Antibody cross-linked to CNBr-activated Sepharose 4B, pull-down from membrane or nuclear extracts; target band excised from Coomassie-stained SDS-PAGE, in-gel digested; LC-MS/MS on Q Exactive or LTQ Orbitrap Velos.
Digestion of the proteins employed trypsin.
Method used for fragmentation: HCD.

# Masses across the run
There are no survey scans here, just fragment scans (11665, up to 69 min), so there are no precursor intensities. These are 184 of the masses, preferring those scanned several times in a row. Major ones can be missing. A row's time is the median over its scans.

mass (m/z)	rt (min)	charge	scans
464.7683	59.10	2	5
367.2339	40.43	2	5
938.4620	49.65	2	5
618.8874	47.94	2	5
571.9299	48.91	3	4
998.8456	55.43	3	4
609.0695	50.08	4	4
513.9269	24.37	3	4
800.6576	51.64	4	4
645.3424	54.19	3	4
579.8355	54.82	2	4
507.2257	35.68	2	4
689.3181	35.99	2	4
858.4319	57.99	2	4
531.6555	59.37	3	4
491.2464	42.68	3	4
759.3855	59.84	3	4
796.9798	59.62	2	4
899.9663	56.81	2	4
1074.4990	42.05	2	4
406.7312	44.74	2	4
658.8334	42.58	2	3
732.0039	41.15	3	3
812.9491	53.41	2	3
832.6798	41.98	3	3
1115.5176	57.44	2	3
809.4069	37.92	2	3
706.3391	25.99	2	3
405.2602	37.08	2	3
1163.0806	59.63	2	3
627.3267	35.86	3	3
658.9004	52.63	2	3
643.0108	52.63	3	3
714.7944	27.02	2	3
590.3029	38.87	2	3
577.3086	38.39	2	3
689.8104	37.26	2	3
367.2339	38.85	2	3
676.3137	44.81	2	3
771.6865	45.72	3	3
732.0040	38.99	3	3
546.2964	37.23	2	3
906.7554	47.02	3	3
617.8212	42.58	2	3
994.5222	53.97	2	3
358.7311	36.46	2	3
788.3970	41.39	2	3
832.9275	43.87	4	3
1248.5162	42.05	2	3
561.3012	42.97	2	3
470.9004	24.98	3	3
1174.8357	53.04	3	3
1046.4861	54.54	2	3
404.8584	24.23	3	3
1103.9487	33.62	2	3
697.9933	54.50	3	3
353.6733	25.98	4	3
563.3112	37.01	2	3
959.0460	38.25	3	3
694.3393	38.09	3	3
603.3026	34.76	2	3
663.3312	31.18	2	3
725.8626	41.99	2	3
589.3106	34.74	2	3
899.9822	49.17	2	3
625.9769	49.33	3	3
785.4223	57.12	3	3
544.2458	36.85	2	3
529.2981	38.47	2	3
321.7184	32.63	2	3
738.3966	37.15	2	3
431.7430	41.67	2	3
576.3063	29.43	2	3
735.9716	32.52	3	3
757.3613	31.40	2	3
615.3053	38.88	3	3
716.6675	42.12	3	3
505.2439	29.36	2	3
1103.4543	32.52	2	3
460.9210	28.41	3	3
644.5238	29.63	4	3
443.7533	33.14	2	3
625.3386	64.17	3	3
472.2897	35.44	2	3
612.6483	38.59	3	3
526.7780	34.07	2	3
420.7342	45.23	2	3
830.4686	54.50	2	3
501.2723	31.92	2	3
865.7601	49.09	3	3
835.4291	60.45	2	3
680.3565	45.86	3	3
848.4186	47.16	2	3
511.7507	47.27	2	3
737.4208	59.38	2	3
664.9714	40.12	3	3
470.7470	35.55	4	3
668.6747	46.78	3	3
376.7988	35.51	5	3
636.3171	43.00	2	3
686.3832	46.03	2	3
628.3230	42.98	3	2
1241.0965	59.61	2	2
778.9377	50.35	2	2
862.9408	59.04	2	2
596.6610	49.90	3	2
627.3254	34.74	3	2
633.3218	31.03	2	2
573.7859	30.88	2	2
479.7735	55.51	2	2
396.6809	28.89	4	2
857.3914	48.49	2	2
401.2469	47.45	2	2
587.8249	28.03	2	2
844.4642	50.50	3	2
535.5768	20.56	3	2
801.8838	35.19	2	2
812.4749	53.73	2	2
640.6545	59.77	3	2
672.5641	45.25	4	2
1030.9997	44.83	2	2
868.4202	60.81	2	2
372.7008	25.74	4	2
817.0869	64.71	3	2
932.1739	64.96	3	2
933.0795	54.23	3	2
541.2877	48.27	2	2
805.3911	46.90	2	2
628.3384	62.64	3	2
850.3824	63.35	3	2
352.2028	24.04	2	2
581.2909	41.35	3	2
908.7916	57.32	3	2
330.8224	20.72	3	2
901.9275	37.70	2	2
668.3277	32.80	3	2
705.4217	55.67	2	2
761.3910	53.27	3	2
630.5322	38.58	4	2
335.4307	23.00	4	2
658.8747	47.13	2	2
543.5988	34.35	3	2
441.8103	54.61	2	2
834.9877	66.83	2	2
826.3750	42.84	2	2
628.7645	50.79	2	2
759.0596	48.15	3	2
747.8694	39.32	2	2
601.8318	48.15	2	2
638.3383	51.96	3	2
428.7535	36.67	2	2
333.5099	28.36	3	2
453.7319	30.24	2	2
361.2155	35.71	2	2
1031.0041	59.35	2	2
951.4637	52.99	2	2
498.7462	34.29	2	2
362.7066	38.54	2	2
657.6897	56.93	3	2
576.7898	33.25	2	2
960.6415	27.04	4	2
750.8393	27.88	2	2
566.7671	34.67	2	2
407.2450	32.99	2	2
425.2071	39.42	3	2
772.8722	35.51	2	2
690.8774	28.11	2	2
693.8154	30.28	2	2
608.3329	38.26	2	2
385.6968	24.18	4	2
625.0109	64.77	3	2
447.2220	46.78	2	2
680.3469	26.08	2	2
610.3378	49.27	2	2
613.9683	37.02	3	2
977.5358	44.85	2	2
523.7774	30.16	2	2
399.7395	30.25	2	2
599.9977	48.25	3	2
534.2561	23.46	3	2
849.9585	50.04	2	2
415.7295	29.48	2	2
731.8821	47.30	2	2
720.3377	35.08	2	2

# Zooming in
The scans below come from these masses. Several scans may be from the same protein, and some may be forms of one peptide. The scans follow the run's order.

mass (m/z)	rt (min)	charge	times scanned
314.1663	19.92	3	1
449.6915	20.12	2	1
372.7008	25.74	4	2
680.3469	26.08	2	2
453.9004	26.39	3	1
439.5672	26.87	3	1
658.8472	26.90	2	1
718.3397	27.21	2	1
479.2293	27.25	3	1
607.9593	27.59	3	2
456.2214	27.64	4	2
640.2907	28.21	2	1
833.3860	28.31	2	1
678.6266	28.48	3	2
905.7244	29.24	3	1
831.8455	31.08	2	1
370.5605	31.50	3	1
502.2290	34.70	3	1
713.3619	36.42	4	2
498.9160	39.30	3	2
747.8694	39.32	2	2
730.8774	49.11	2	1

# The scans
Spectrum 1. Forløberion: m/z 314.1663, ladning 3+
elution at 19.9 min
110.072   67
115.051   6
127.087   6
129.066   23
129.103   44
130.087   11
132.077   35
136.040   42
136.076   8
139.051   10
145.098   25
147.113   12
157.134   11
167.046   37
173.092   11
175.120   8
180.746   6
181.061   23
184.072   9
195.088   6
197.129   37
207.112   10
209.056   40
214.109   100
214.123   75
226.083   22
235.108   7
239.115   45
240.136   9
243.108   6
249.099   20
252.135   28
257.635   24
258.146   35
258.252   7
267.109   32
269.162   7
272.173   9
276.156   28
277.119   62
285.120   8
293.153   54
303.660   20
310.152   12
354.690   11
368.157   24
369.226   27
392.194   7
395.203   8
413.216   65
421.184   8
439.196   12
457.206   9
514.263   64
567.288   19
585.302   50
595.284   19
Labelled peaks: 147.113 y_1 +K, 276.156 y_2 +E, 413.216 y_3 +H, 207.112 y_3^2, 514.263 y_4 +T, 257.635 y_4^2, 585.302 y_5 +A, 293.153 y_5^2, 243.108 b_2 +NQ, 129.103 y_1-H2O, 130.087 y_1-NH3, 258.146 y_2-H2O, 395.203 y_3-H2O, 567.288 y_5-H2O, 226.083 b_2-NH3, 310.152 internal ATH, 368.157 internal THE, 439.196 internal ATHE, 110.072 immonium H
Call: NQIATHEK, 99%
Protein: Transport and Golgi organization protein 1 homolog (MIA3, Q5JRA6, Homo sapiens)

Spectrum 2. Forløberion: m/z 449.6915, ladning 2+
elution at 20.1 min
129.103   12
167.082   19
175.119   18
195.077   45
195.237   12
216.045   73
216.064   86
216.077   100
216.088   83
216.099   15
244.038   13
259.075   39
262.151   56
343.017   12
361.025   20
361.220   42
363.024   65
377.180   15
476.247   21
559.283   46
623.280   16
Labelled peaks: 175.119 y_1 +R, 262.151 y_2 +S, 361.220 y_3 +V, 476.247 y_4 +D, 623.280 y_5 +M[Oxidation], 559.283 y_5-CH4SO, 259.075 b_2-NH3
Call: QM[Oxidation]M[Oxidation]DVSR, 99%
Protein: Transport and Golgi organization protein 1 homolog (MIA3, Q5JRA6, Homo sapiens)

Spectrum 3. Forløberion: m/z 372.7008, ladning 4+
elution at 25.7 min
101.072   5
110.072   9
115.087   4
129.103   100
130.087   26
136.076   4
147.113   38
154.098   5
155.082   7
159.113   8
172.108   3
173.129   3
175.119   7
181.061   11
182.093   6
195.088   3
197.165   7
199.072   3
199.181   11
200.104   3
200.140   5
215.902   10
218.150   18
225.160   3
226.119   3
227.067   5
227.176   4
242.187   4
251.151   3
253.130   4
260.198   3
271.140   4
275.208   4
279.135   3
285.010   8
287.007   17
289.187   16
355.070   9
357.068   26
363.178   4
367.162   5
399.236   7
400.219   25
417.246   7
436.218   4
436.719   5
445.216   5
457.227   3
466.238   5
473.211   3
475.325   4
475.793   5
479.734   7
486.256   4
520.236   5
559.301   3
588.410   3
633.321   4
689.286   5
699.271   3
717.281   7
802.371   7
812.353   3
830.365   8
Labelled peaks: 147.113 y_1 +K, 218.150 y_2 +A, 289.187 y_3 +A, 417.246 y_4 +Q, 242.187 b_2 +KL, 486.256 b_4 +ED, 253.130 b_6^3 +DR, 436.218 b_7^2 +N, 479.734 b_8^2 +S, 129.103 y_1-H2O, 130.087 y_1-NH3, 200.140 y_2-H2O, 399.236 y_4-H2O, 400.219 y_4-NH3, 225.160 b_2-NH3, 271.140 internal QAA, 473.211 internal DRNS, 101.072 immonium Q
Call: KLEDDRNSLQAAK, 99%
Protein: Transport and Golgi organization protein 1 homolog (MIA3, Q5JRA6, Homo sapiens)

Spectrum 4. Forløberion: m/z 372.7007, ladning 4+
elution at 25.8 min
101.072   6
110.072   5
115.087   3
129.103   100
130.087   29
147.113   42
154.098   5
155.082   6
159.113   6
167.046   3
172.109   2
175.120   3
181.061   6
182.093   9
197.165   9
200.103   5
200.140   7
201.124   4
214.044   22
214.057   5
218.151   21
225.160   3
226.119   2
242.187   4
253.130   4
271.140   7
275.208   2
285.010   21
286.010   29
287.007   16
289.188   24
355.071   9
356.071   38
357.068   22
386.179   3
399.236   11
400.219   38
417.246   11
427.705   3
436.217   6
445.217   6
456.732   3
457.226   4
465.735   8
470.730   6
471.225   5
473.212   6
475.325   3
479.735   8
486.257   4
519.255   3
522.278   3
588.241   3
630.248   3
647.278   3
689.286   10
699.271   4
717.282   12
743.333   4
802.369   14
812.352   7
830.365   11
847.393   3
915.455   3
Same precursor as scan 3 and at about the same time. Shared peaks include that scan's b_4, b_6^3, b_7^2, b_8^2, y_1, y_2, y_3 and y_4.
Labelled peaks: 147.113 y_1 +K, 218.151 y_2 +A, 289.188 y_3 +A, 417.246 y_4 +Q, 242.187 b_2 +KL, 486.257 b_4 +ED, 253.130 b_6^3 +DR, 436.217 b_7^2 +N, 479.735 b_8^2 +S, 129.103 y_1-H2O, 130.087 y_1-NH3, 200.140 y_2-H2O, 201.124 y_2-NH3, 399.236 y_4-H2O, 400.219 y_4-NH3, 225.160 b_2-NH3, 427.705 b_7-NH3^2, 470.730 b_8-H2O^2, 471.225 b_8-NH3^2, 271.140 internal QAA, 386.179 internal DRN, 473.212 internal DRNS, 101.072 immonium Q
Call: KLEDDRNSLQAAK, 99%
Protein: Transport and Golgi organization protein 1 homolog (MIA3, Q5JRA6, Homo sapiens)

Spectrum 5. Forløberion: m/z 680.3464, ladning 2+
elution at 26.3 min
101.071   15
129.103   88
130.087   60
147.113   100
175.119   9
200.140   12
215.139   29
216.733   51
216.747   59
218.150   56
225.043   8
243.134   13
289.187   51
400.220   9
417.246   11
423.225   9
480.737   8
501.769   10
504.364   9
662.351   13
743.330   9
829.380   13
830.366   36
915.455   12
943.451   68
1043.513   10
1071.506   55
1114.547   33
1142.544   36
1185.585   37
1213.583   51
Relative to scan 4, this peptide measures about 128.10 Da lighter. Recurring here: scan 4's y_1, y_2, y_3 and y_4.
Labelled peaks: 147.113 y_1 +K, 218.150 y_2 +A, 289.187 y_3 +A, 417.246 y_4 +Q, 501.769 y_9^2, 243.134 b_2 +LE, 743.330 b_6, 830.366 b_7 +S, 943.451 b_8 +L, 1071.506 b_9 +Q, 1142.544 b_10 +A, 1213.583 b_11 +A, 129.103 y_1-H2O, 130.087 y_1-NH3, 200.140 y_2-H2O, 400.220 y_4-NH3, 215.139 a_2, 915.455 a_8, 1043.513 a_9, 1114.547 a_10, 1185.585 a_11, 101.071 immonium Q
Call: LEDDRNSLQAAK, 98%
Protein: Transport and Golgi organization protein 1 homolog (MIA3, Q5JRA6, Homo sapiens)

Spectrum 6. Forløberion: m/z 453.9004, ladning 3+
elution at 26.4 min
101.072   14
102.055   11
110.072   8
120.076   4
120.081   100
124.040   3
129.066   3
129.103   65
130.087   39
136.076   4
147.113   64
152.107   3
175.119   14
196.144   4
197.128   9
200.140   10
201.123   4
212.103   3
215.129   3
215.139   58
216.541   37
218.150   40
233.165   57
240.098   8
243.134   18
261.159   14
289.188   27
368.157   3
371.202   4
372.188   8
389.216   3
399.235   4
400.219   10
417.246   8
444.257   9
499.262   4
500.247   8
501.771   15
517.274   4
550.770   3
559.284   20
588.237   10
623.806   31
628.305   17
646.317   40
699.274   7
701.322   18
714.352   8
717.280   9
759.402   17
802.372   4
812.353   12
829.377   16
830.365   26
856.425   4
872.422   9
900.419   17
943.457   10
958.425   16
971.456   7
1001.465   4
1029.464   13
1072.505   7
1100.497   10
Same neutral mass as scan 5, at another charge and at about the same time. Shared peaks include that scan's b_2, b_7, b_8, y_1, y_2, y_3, y_4 and y_9^2.
Labelled peaks: 147.113 y_1 +K, 218.150 y_2 +A, 289.188 y_3 +A, 417.246 y_4 +Q, 444.257 y_8^2, 501.771 y_9^2 +D, 559.284 y_10^2 +D, 623.806 y_11^2 +E, 243.134 b_2 +LE, 830.365 b_7, 943.457 b_8 +L, 129.103 y_1-H2O, 130.087 y_1-NH3, 200.140 y_2-H2O, 201.123 y_2-NH3, 399.235 y_4-H2O, 400.219 y_4-NH3, 550.770 y_10-NH3^2, 812.353 b_7-H2O, 215.139 a_2, 802.372 a_7, 101.072 immonium Q, 102.055 immonium E
Call: LEDDRNSLQAAK, 99%
Protein: Transport and Golgi organization protein 1 homolog (MIA3, Q5JRA6, Homo sapiens)

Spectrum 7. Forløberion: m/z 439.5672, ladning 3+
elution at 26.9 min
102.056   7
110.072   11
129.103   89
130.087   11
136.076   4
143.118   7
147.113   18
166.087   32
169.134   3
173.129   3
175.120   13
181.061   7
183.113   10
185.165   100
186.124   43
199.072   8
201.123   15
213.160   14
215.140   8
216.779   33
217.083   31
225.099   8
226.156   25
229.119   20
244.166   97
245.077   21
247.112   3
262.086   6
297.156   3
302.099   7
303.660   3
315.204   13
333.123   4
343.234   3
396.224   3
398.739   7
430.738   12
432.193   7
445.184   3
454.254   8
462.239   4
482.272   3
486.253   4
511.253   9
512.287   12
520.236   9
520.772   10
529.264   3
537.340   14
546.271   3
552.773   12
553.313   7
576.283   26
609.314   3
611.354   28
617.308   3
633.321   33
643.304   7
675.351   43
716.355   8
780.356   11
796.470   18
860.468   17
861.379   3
Labelled peaks: 147.113 y_1 +K, 244.166 y_2 +P, 315.204 y_3 +A, 462.239 y_4 +M[Oxidation], 576.283 y_5 +N, 675.351 y_6 +V, 860.468 y_8 +GK, 430.738 y_8^2, 552.773 y_10^2 +DE, 609.314 y_11^2 +L, 213.160 b_2 +VL, 129.103 y_1-H2O, 130.087 y_1-NH3, 226.156 y_2-H2O, 512.287 y_5-CH4SO, 611.354 y_6-CH4SO, 796.470 y_8-CH4SO, 398.739 y_8-CH4SO^2, 486.253 y_9-H2O^2, 520.772 y_10-CH4SO^2, 185.165 a_2, 302.099 internal DEG, 333.123 internal NM[Oxidation]A, 432.193 internal VNM[Oxidation]A, 102.056 immonium E
Call: VLDEGKVNM[Oxidation]APK, 99%
Protein: Transport and Golgi organization protein 1 homolog (MIA3, Q5JRA6, Homo sapiens)

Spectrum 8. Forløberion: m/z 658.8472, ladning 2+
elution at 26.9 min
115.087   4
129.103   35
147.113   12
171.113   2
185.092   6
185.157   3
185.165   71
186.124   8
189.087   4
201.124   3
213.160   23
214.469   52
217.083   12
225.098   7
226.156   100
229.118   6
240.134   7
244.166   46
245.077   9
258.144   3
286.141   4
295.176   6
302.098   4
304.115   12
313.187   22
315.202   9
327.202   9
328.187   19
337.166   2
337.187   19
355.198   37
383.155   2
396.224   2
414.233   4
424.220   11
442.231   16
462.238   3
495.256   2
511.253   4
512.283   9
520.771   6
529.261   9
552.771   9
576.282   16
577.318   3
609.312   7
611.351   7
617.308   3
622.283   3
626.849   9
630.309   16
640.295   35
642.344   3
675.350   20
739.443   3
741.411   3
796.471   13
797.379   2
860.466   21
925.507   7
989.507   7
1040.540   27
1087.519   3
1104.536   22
Same neutral mass as scan 7, at another charge and at about the same time. The peaks in common include that scan's y_2, y_3, y_4, y_5, y_6, y_8, y_10^2 and y_11^2.
Labelled peaks: 147.113 y_1 +K, 244.166 y_2 +P, 315.202 y_3 +A, 462.238 y_4 +M[Oxidation], 576.282 y_5 +N, 675.350 y_6 +V, 860.466 y_8 +GK, 989.507 y_9 +E, 495.256 y_9^2, 1104.536 y_10 +D, 552.771 y_10^2, 609.312 y_11^2 +L, 213.160 b_2 +VL, 328.187 b_3 +D, 642.344 b_6 +EGK, 741.411 b_7 +V, 129.103 y_1-H2O, 226.156 y_2-H2O, 512.283 y_5-CH4SO, 611.351 y_6-CH4SO, 739.443 y_7-CH4SO, 796.471 y_8-CH4SO, 925.507 y_9-CH4SO, 1040.540 y_10-CH4SO, 1087.519 y_10-NH3, 520.771 y_10-CH4SO^2, 577.318 y_11-CH4SO^2, 185.165 a_2, 626.849 precursor-CH4SO^2, 302.098 internal DEG, 414.233 internal EGKV
Call: VLDEGKVNM[Oxidation]APK, 99%
Protein: Transport and Golgi organization protein 1 homolog (MIA3, Q5JRA6, Homo sapiens)

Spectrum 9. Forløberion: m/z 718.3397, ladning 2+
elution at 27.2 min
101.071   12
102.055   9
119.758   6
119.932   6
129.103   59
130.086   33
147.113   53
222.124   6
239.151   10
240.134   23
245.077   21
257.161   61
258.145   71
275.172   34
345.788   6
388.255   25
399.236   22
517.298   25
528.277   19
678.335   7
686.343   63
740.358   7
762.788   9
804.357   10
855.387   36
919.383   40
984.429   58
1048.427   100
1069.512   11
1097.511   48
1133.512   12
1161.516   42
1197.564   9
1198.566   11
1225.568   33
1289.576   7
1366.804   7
Labelled peaks: 147.113 y_1 +K, 275.172 y_2 +Q, 388.255 y_3 +L, 517.298 y_4 +E, 399.236 b_3 +RIE, 528.277 b_4 +E, 804.357 b_6 +M[Oxidation]E, 919.383 b_7 +D, 1048.427 b_8 +E, 1161.516 b_9 +L, 1289.576 b_10 +Q, 129.103 y_1-H2O, 130.086 y_1-NH3, 257.161 y_2-H2O, 258.145 y_2-NH3, 740.358 b_6-CH4SO, 855.387 b_7-CH4SO, 984.429 b_8-CH4SO, 1097.511 b_9-CH4SO, 1225.568 b_10-CH4SO, 1133.512 a_9, 686.343 precursor-CH4SO^2, 245.077 internal ED, 101.071 immonium Q, 102.055 immonium E
Call: RIEEM[Oxidation]EDELQK, 99%
Protein: Transport and Golgi organization protein 1 homolog (MIA3, Q5JRA6, Homo sapiens)

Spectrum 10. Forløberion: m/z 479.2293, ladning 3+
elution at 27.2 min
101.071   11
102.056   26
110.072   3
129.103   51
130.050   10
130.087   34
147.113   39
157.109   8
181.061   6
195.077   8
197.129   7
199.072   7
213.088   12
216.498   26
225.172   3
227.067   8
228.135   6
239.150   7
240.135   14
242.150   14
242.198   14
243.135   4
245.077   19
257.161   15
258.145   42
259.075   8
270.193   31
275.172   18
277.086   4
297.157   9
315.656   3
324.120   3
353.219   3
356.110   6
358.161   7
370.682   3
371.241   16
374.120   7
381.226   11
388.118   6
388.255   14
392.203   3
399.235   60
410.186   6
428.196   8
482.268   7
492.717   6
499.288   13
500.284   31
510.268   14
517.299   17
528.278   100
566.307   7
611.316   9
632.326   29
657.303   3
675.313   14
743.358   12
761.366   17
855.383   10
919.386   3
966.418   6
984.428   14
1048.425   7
The same neutral mass as scan 9, at another charge and at about the same time. Recurring here: that scan's b_3, b_4, b_7, b_8, y_1, y_2, y_3 and y_4.
Labelled peaks: 147.113 y_1 +K, 275.172 y_2 +Q, 388.255 y_3 +L, 517.299 y_4 +E, 632.326 y_5 +D, 761.366 y_6 +E, 270.193 b_2 +RI, 399.235 b_3 +E, 528.278 b_4 +E, 675.313 b_5 +M[Oxidation], 919.386 b_7 +ED, 1048.425 b_8 +E, 129.103 y_1-H2O, 130.087 y_1-NH3, 257.161 y_2-H2O, 258.145 y_2-NH3, 499.288 y_4-H2O, 743.358 y_6-H2O, 381.226 b_3-H2O, 510.268 b_4-H2O, 611.316 b_5-CH4SO, 657.303 b_5-H2O, 855.383 b_7-CH4SO, 984.428 b_8-CH4SO, 242.198 a_2, 371.241 a_3, 500.284 a_4, 227.067 internal ED-H2O, 242.150 internal LQ, 243.135 internal IE, 245.077 internal ED, 259.075 internal EM[Oxidation]-H2O, 277.086 internal EM[Oxidation], 356.110 internal EDE-H2O, 358.161 internal DEL, 374.120 internal EDE, 101.071 immonium Q, 102.056 immonium E
Call: RIEEM[Oxidation]EDELQK, 99%
Protein: Transport and Golgi organization protein 1 homolog (MIA3, Q5JRA6, Homo sapiens)

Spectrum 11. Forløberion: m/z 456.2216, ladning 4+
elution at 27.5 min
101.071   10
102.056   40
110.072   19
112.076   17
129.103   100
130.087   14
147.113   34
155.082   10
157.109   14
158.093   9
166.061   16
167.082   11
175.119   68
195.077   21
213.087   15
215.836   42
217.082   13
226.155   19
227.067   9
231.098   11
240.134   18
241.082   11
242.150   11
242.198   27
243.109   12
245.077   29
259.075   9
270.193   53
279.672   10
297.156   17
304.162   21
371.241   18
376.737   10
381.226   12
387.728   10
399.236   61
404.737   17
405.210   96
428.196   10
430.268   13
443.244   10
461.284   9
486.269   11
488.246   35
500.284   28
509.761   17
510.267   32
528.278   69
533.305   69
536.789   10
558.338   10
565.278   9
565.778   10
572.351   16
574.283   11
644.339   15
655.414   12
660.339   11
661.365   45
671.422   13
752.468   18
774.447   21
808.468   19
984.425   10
Compared with scan 10, the neutral mass is about 386.19 Da heavier. Recurring here: scan 10's b_2, b_3 and b_4. Moved by the same mass: that scan's y_1 to 533.305 (y_4 here), y_2 to 661.365 (y_5 here), y_3 to 774.447 (y_6 here).
Labelled peaks: 175.119 y_1 +R, 304.162 y_2 +E, 405.210 y_3 +T, 533.305 y_4 +K, 661.365 y_5 +Q, 774.447 y_6 +L, 387.728 y_6^2, 509.761 y_8^2 +DE, 574.283 y_9^2 +E, 270.193 b_2 +RI, 399.236 b_3 +E, 528.278 b_4 +E, 157.109 y_1-H2O, 158.093 y_1-NH3, 644.339 y_5-NH3, 443.244 y_7-H2O^2, 565.278 y_9-H2O^2, 381.226 b_3-H2O, 510.267 b_4-H2O, 984.425 b_8-CH4SO, 242.198 a_2, 371.241 a_3, 500.284 a_4, 213.087 internal TE-H2O, 217.082 internal ED-CO, 227.067 internal ED-H2O, 231.098 internal TE, 242.150 internal LQ, 245.077 internal ED, 101.071 immonium Q, 102.056 immonium E, 565.778 y_9-H2O^2 iso1
Call: RIEEM[Oxidation]EDELQKTER, 99%
Protein: Transport and Golgi organization protein 1 homolog (MIA3, Q5JRA6, Homo sapiens)

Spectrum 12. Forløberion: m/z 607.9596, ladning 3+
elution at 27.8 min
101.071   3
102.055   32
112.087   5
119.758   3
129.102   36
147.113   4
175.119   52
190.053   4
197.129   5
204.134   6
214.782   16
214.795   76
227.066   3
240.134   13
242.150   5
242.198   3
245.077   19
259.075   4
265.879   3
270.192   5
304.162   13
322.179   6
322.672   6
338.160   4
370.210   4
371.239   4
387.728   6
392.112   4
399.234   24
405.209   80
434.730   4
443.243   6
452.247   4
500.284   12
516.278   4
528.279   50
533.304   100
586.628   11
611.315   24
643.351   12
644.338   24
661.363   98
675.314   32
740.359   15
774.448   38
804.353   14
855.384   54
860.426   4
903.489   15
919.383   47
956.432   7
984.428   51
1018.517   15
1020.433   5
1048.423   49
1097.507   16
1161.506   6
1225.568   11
The same neutral mass as scan 11, in a different charge state and at about the same time. Shared peaks include that scan's b_4, y_1, y_2, y_3, y_4, y_5, y_6 and y_6^2.
Labelled peaks: 175.119 y_1 +R, 304.162 y_2 +E, 405.209 y_3 +T, 533.304 y_4 +K, 661.363 y_5 +Q, 774.448 y_6 +L, 387.728 y_6^2, 903.489 y_7 +E, 452.247 y_7^2, 1018.517 y_8 +D, 270.192 b_2 +RI, 399.234 b_3 +E, 528.279 b_4 +E, 675.314 b_5 +M[Oxidation], 338.160 b_5^2, 804.353 b_6 +E, 919.383 b_7 +D, 1048.423 b_8 +E, 1161.506 b_9 +L, 516.278 y_4-NH3, 643.351 y_5-H2O, 644.338 y_5-NH3, 322.179 y_5-H2O^2, 322.672 y_5-NH3^2, 443.243 y_7-H2O^2, 611.315 b_5-CH4SO, 740.359 b_6-CH4SO, 855.384 b_7-CH4SO, 984.428 b_8-CH4SO, 1097.507 b_9-CH4SO, 1225.568 b_10-CH4SO, 242.198 a_2, 371.239 a_3, 500.284 a_4, 1020.433 a_8, 586.628 precursor-CH4SO^3, 227.066 internal ED-H2O, 242.150 internal LQ, 245.077 internal ED, 392.112 internal M[Oxidation]ED, 101.071 immonium Q, 102.055 immonium E, 112.087 immonium R-NH3
Call: RIEEM[Oxidation]EDELQKTER, 99%
Protein: Transport and Golgi organization protein 1 homolog (MIA3, Q5JRA6, Homo sapiens)

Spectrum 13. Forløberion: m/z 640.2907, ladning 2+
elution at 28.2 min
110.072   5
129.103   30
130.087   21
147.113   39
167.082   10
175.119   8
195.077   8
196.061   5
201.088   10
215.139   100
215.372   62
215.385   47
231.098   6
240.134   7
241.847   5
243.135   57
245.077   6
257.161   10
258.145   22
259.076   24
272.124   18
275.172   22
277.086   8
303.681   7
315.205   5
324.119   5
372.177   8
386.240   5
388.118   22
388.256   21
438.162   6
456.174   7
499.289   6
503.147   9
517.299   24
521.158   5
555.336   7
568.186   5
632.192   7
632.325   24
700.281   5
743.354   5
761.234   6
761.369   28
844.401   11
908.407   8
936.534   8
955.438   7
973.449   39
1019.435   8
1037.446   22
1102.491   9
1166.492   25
Against scan 9, the neutral mass is about 156.10 Da lighter. The peaks in common include scan 9's y_1, y_2, y_3 and y_4. Shifted by that mass: that scan's b_3 to 243.135 (b_2 here), b_4 to 372.177 (b_3 here).
Labelled peaks: 147.113 y_1 +K, 275.172 y_2 +Q, 388.256 y_3 +L, 517.299 y_4 +E, 632.325 y_5 +D, 761.369 y_6 +E, 908.407 y_7 +M[Oxidation], 1037.446 y_8 +E, 1166.492 y_9 +E, 243.135 b_2 +IE, 372.177 b_3 +E, 129.103 y_1-H2O, 130.087 y_1-NH3, 257.161 y_2-H2O, 258.145 y_2-NH3, 499.289 y_4-H2O, 743.354 y_6-H2O, 844.401 y_7-CH4SO, 973.449 y_8-CH4SO, 1019.435 y_8-H2O, 1102.491 y_9-CH4SO, 215.139 a_2, 245.077 internal ED, 259.076 internal EM[Oxidation]-H2O, 277.086 internal EM[Oxidation], 521.158 internal EM[Oxidation]ED
Call: IEEM[Oxidation]EDELQK, 99%
Protein: Transport and Golgi organization protein 1 homolog (MIA3, Q5JRA6, Homo sapiens)

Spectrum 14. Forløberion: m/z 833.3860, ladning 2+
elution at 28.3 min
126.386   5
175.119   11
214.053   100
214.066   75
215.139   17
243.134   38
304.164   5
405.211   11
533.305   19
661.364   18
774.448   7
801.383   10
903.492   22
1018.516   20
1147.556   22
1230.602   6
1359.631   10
Against scan 12, the neutral mass is about 156.10 Da lighter. Shared peaks include scan 12's y_1, y_2, y_3, y_4, y_5, y_6, y_7 and y_8. Moved by the same mass: scan 12's b_3 to 243.134 (b_2 here).
Labelled peaks: 175.119 y_1 +R, 304.164 y_2 +E, 405.211 y_3 +T, 533.305 y_4 +K, 661.364 y_5 +Q, 774.448 y_6 +L, 903.492 y_7 +E, 1018.516 y_8 +D, 1147.556 y_9 +E, 243.134 b_2 +IE, 1230.602 y_10-CH4SO, 215.139 a_2, 801.383 precursor-CH4SO^2
Call: IEEM[Oxidation]EDELQKTER, 99%
Protein: Transport and Golgi organization protein 1 homolog (MIA3, Q5JRA6, Homo sapiens)

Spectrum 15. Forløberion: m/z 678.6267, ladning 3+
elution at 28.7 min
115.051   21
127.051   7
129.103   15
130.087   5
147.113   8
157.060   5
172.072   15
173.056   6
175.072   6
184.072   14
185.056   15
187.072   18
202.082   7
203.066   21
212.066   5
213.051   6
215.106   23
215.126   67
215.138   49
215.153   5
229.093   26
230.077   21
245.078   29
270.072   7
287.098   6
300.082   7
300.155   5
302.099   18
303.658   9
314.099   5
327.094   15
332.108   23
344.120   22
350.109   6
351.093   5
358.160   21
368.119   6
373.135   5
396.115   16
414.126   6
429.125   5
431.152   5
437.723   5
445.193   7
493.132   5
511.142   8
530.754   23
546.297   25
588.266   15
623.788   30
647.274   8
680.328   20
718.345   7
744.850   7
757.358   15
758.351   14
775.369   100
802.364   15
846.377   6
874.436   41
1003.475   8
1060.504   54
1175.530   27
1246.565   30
Labelled peaks: 147.113 y_1 +K, 546.297 y_4 +RNE, 718.345 y_6 +GD, 775.369 y_7 +G, 874.436 y_8 +V, 437.723 y_8^2, 1003.475 y_9 +E, 1060.504 y_10 +G, 530.754 y_10^2, 1175.530 y_11 +N[Deamidated], 588.266 y_11^2, 1246.565 y_12 +A, 623.788 y_12^2, 680.328 y_13^2 +L, 744.850 y_14^2 +E, 802.364 y_15^2 +D, 115.051 b_2 +GG, 229.093 b_3 +N, 344.120 b_4 +D, 431.152 b_5 +S, 129.103 y_1-H2O, 130.087 y_1-NH3, 757.358 y_7-H2O, 212.066 b_3-NH3, 327.094 b_4-NH3, 414.126 b_5-NH3, 172.072 internal GN, 173.056 internal N[Deamidated]G, 175.072 internal DS-CO, 185.056 internal DS-H2O, 187.072 internal AN[Deamidated], 202.082 internal ND-CO, 203.066 internal DS, 230.077 internal ND, 245.078 internal DE, 287.098 internal GND, 300.155 internal LAN[Deamidated], 302.099 internal N[Deamidated]GE, 314.099 internal SDE-H2O, 332.108 internal SDE, 358.160 internal DEL, 373.135 internal AN[Deamidated]GE, 445.193 internal SDEL
Call: GGNDSDELAN[Deamidated]GEVGGDRNEK, 99%
Protein: Transport and Golgi organization protein 1 homolog (MIA3, Q5JRA6, Homo sapiens)

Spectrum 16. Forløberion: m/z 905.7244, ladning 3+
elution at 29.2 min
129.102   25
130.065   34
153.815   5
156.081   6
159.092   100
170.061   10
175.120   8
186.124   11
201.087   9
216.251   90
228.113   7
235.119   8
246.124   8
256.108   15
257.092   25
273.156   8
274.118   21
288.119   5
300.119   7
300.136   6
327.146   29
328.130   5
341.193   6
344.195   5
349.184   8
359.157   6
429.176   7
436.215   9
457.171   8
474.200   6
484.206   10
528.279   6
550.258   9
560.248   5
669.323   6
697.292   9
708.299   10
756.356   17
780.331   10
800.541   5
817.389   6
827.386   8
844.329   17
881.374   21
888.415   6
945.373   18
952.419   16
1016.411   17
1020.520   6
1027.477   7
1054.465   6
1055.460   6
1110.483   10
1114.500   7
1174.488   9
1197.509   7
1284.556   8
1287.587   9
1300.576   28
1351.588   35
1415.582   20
Labelled peaks: 175.120 y_1 +R, 349.184 y_3 +SS, 436.215 y_4 +S, 550.258 y_5 +N, 697.292 y_6 +M[Oxidation], 844.329 y_7 +M[Oxidation], 945.373 y_8 +T, 1016.411 y_9 +A, 1174.488 y_11 +GT, 1415.582 y_14 +PGS, 708.299 y_14^2, 274.118 b_2 +WS, 474.200 b_4 +AE, 817.389 b_8, 1300.576 b_13, 780.331 y_7-CH4SO, 881.374 y_8-CH4SO, 952.419 y_9-CH4SO, 1110.483 y_11-CH4SO, 1351.588 y_14-CH4SO, 256.108 b_2-H2O, 327.146 b_3-H2O, 246.124 a_2, 186.124 internal GK, 201.087 internal AE, 273.156 internal SGK, 288.119 internal SAE, 300.119 internal PSD, 344.195 internal ASGK, 359.157 internal SAEA, 484.206 internal PSPSD, 159.092 immonium W
Call: WSAEASGKPSPSDPGSGTATM[Oxidation]M[Oxidation]NSSSR, 99%
Protein: Transport and Golgi organization protein 1 homolog (MIA3, Q5JRA6, Homo sapiens)

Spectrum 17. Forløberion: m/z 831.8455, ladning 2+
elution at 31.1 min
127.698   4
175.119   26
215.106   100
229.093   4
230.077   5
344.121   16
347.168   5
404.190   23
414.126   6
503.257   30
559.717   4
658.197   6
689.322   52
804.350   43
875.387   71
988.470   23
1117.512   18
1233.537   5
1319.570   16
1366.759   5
Against scan 15, this peptide measures about 371.18 Da lighter. The peaks in common include that scan's b_3 and b_4. Moved by the same mass: that scan's y_4 to 175.119 (y_1 here), y_6 to 347.168 (y_3 here), y_7 to 404.190 (y_4 here), y_8 to 503.257 (y_5 here), y_10 to 689.322 (y_7 here).
Labelled peaks: 175.119 y_1 +R, 347.168 y_3 +GD, 404.190 y_4 +G, 503.257 y_5 +V, 689.322 y_7 +GE, 804.350 y_8 +N[Deamidated], 875.387 y_9 +A, 988.470 y_10 +L, 1117.512 y_11 +E, 1319.570 y_13 +SD, 229.093 b_3 +GGN, 344.121 b_4 +D, 414.126 b_5-NH3, 658.197 b_7-NH3, 230.077 internal ND
Call: GGNDSDELAN[Deamidated]GEVGGDR, 99%
Protein: Transport and Golgi organization protein 1 homolog (MIA3, Q5JRA6, Homo sapiens)

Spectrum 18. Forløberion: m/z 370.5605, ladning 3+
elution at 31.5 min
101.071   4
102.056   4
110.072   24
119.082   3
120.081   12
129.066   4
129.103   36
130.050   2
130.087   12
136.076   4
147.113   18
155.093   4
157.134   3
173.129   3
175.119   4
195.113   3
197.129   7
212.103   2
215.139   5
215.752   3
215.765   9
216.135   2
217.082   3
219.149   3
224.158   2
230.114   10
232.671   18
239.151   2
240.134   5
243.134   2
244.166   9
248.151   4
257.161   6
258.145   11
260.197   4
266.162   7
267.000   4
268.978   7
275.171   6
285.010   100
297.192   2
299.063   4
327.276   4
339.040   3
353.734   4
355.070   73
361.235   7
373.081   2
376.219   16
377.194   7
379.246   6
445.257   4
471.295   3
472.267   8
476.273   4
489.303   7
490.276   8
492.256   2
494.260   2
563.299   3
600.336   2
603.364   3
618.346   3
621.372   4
Labelled peaks: 147.113 y_1 +K, 275.171 y_2 +Q, 376.219 y_3 +T, 489.303 y_4 +L, 618.346 y_5 +E, 266.162 b_2 +HK, 379.246 b_3 +L, 621.372 b_5 +LE, 129.103 y_1-H2O, 130.087 y_1-NH3, 257.161 y_2-H2O, 258.145 y_2-NH3, 471.295 y_4-H2O, 600.336 y_5-H2O, 248.151 b_2-H2O, 361.235 b_3-H2O, 603.364 b_5-H2O, 101.071 immonium Q, 102.056 immonium E, 110.072 immonium H
Call: HKLLELTQK, 99%
Protein: Transport and Golgi organization protein 1 homolog (MIA3, Q5JRA6, Homo sapiens)

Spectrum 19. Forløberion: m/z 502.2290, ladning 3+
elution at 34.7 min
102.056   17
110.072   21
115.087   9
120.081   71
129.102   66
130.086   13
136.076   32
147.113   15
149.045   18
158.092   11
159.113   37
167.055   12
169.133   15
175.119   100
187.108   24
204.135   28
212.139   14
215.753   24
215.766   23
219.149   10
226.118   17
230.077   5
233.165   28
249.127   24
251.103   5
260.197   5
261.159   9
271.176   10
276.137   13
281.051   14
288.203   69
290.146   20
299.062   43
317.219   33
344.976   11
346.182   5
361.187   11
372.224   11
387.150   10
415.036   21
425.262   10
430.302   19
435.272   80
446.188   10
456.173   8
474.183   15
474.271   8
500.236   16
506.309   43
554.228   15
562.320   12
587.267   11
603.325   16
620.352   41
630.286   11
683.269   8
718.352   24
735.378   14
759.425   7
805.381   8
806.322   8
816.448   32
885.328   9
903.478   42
Labelled peaks: 175.119 y_1 +R, 288.203 y_2 +I, 435.272 y_3 +F, 506.309 y_4 +A, 620.352 y_5 +N, 735.378 y_6 +D, 276.137 b_2 +M[Oxidation]K, 554.228 b_4 +YD, 683.269 b_5 +E, 885.328 b_7 +SD, 158.092 y_1-NH3, 271.176 y_2-NH3, 603.325 y_5-NH3, 718.352 y_6-NH3, 805.381 y_7-NH3, 212.139 b_2-CH4SO, 230.077 internal DN, 233.165 internal FI-CO, 261.159 internal FI, 102.056 immonium E, 120.081 immonium F, 136.076 immonium Y
Call: M[Oxidation]KYDESDNAFIR, 99%
Protein: Mitochondrial import inner membrane translocase subunit TIM44 (TIMM44, O43615, Homo sapiens)

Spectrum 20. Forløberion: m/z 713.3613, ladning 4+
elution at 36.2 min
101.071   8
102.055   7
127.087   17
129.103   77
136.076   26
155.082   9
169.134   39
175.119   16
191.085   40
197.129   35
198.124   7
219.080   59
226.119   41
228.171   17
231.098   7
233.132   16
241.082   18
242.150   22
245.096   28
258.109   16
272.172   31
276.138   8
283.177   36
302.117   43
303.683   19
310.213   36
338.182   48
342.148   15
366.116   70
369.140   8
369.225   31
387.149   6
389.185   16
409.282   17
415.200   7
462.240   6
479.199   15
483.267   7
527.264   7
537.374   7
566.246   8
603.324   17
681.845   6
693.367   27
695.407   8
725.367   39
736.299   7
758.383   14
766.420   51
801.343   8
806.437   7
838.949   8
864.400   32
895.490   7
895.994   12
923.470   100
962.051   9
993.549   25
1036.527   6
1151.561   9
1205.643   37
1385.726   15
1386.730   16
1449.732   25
Labelled peaks: 175.119 y_1 +R, 272.172 y_2 +P, 369.225 y_3 +P, 483.267 y_4 +N, 923.470 y_8, 462.240 y_8^2, 1205.643 y_11 +PGK, 603.324 y_11^2, 1449.732 y_13 +PM[Oxidation], 725.367 y_13^2, 838.949 y_15^2 +VK, 895.490 y_16^2 +I, 993.549 y_18^2 +PV, 366.116 b_3 +MAM[Dioxidation], 479.199 b_4 +L, 736.299 b_6 +QE, 1385.726 y_13-CH4SO, 693.367 y_13-CH4SO^2, 283.177 internal PGK, 302.117 internal M[Oxidation]PG, 310.213 internal PVI, 342.148 internal PM[Oxidation]P, 369.140 internal QEE-H2O, 387.149 internal QEE, 409.282 internal PVIV, 527.264 internal PM[Oxidation]PGK, 537.374 internal PVIVK, 101.071 immonium Q, 102.055 immonium E, 895.994 y_16^2 iso1, 1386.730 y_13-CH4SO iso1
Call: MAM[Dioxidation]LQEEPVIVKPM[Oxidation]PGKPNTQNPPR, 45%; alternatively M[Dioxidation]AMLQEEPVIVKPM[Oxidation]PGKPNTQNPPR, 40%
Localization is not certain.
Protein: Transport and Golgi organization protein 1 homolog (MIA3, Q5JRA6, Homo sapiens)

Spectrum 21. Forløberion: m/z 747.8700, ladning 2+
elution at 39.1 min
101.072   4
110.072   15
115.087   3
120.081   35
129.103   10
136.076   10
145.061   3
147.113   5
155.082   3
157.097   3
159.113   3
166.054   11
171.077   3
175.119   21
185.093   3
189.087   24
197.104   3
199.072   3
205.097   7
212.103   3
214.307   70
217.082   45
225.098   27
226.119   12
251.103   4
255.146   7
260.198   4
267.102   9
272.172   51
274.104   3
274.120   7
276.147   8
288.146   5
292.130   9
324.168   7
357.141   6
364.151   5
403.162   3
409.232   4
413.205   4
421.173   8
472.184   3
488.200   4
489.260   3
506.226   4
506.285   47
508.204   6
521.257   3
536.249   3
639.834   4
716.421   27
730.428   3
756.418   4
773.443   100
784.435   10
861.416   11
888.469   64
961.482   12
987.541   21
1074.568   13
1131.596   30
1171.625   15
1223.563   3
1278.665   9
Labelled peaks: 175.119 y_1 +R, 272.172 y_2 +P, 409.232 y_3 +H, 506.285 y_4 +P, 716.421 y_6 +PL, 773.443 y_7 +G, 888.469 y_8 +D, 987.541 y_9 +V, 1074.568 y_10 +S, 1131.596 y_11 +G, 1278.665 y_12 +F, 639.834 y_12^2, 217.082 b_2 +SE, 364.151 b_3 +F, 421.173 b_4 +G, 508.204 b_5 +S, 1223.563 b_12, 255.146 y_2-NH3, 489.260 y_4-NH3, 756.418 y_7-NH3, 199.072 b_2-H2O, 403.162 b_4-H2O, 189.087 a_2, 145.061 internal GS, 155.082 internal GP, 205.097 internal FG, 274.120 internal FGS-H2O, 292.130 internal FGS, 110.072 immonium H, 120.081 immonium F
Call: SEFGSVDGPLPHPR, 99%
Protein: Transport and Golgi organization protein 1 homolog (MIA3, Q5JRA6, Homo sapiens)

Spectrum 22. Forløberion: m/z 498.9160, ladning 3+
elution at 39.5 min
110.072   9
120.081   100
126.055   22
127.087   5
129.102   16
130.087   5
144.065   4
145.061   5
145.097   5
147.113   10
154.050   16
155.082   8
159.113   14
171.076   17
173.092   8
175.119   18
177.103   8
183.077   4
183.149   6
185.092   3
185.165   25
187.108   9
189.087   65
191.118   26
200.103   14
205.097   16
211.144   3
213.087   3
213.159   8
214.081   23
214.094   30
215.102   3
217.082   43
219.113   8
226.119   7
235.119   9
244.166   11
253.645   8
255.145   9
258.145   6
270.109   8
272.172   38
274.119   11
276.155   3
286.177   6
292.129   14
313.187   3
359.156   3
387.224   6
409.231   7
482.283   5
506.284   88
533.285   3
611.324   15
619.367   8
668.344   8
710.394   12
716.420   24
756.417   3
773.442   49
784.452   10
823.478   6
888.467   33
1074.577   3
The same neutral mass as scan 21, in a different charge state and at about the same time. The peaks in common include that scan's y_1, y_2, y_3, y_4, y_6, y_7, y_8 and y_10.
Labelled peaks: 175.119 y_1 +R, 272.172 y_2 +P, 409.231 y_3 +H, 506.284 y_4 +P, 253.645 y_4^2, 619.367 y_5 +L, 716.420 y_6 +P, 773.442 y_7 +G, 387.224 y_7^2, 888.467 y_8 +D, 1074.577 y_10 +SV, 217.082 b_2 +SE, 255.145 y_2-NH3, 756.417 y_7-NH3, 189.087 a_2, 127.087 internal GP-CO, 145.061 internal GS, 155.082 internal GP, 159.113 internal SV-CO, 177.103 internal FG-CO, 183.149 internal PL-CO, 187.108 internal SV, 205.097 internal FG, 211.144 internal PL, 215.102 internal VD, 235.119 internal PH, 270.109 internal DGP, 274.119 internal FGS-H2O, 292.129 internal FGS, 359.156 internal GSVD, 110.072 immonium H, 120.081 immonium F
Call: SEFGSVDGPLPHPR, 99%
Protein: Transport and Golgi organization protein 1 homolog (MIA3, Q5JRA6, Homo sapiens)

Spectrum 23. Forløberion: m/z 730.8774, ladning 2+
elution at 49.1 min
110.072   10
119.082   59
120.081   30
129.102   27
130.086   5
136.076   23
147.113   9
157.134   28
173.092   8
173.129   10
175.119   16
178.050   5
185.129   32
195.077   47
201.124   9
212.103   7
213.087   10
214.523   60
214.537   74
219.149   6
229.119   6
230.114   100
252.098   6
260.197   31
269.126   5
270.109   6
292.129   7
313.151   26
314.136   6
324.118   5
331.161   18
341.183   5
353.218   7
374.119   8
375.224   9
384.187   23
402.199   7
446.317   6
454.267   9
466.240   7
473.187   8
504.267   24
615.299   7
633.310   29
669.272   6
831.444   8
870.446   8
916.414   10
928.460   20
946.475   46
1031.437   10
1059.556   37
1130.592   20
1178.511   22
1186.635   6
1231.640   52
Labelled peaks: 147.113 y_1 +K, 260.197 y_2 +L, 375.224 y_3 +D, 504.267 y_4 +E, 633.310 y_5 +E, 831.444 y_7 +VV, 946.475 y_8 +S[Formyl], 1059.556 y_9 +I, 1130.592 y_10 +A, 1231.640 y_11 +T, 230.114 b_2 +TQ, 331.161 b_3 +T, 402.199 b_4 +A, 129.102 y_1-H2O, 130.086 y_1-NH3, 615.299 y_5-H2O, 928.460 y_8-H2O, 212.103 b_2-H2O, 213.087 b_2-NH3, 313.151 b_3-H2O, 314.136 b_3-NH3, 384.187 b_4-H2O, 157.134 internal AI-CO, 173.092 internal TA, 185.129 internal AI, 201.124 internal IS[Formyl]-CO, 229.119 internal IS[Formyl], 374.119 internal EED, 473.187 internal VEED
Call: TQTAIS[Formyl]VVEEDLK, 90%
Protein: Transport and Golgi organization protein 1 homolog (MIA3, Q5JRA6, Homo sapiens)

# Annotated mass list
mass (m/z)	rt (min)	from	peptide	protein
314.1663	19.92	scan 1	NQIATHEK	MIA3
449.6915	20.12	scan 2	QM[Oxidation]M[Oxidation]DVSR	MIA3
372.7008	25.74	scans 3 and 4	KLEDDRNSLQAAK	MIA3
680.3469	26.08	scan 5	LEDDRNSLQAAK	MIA3
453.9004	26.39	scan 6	LEDDRNSLQAAK	MIA3
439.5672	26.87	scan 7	VLDEGKVNM[Oxidation]APK	MIA3
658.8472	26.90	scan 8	VLDEGKVNM[Oxidation]APK	MIA3
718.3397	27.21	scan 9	RIEEM[Oxidation]EDELQK	MIA3
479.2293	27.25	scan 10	RIEEM[Oxidation]EDELQK	MIA3
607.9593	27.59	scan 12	RIEEM[Oxidation]EDELQKTER	MIA3
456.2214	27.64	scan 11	RIEEM[Oxidation]EDELQKTER	MIA3
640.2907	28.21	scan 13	IEEM[Oxidation]EDELQK	MIA3
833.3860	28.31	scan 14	IEEM[Oxidation]EDELQKTER	MIA3
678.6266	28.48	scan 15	GGNDSDELAN[Deamidated]GEVGGDRNEK	MIA3
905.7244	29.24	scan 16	WSAEASGKPSPSDPGSGTATM[Oxidation]M[Oxidation]NSSSR	MIA3
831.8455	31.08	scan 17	GGNDSDELAN[Deamidated]GEVGGDR	MIA3
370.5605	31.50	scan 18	HKLLELTQK	MIA3
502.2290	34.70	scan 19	M[Oxidation]KYDESDNAFIR	TIMM44
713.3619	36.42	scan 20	MAM[Dioxidation]LQEEPVIVKPM[Oxidation]PGKPNTQNPPR (site uncertain)	MIA3
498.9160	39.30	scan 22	SEFGSVDGPLPHPR	MIA3
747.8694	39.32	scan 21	SEFGSVDGPLPHPR	MIA3
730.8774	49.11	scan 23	TQTAIS[Formyl]VVEEDLK	MIA3

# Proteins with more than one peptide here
- Scans 1, 2, 3, 4, 5, 6, 7, 8, 9, 10, 11, 12, 13, 14, 15, 16, 17, 18, 20, 21, 22 and 23: 16 peptides of Transport and Golgi organization protein 1 homolog (MIA3, Q5JRA6, Homo sapiens). These scans cover residues 1427-1446, 1453-1472, 1494-1506, 1572-1585, 1589-1596, 1624-1657, 1702-1742 and 1749-1760 of its 1907 residues.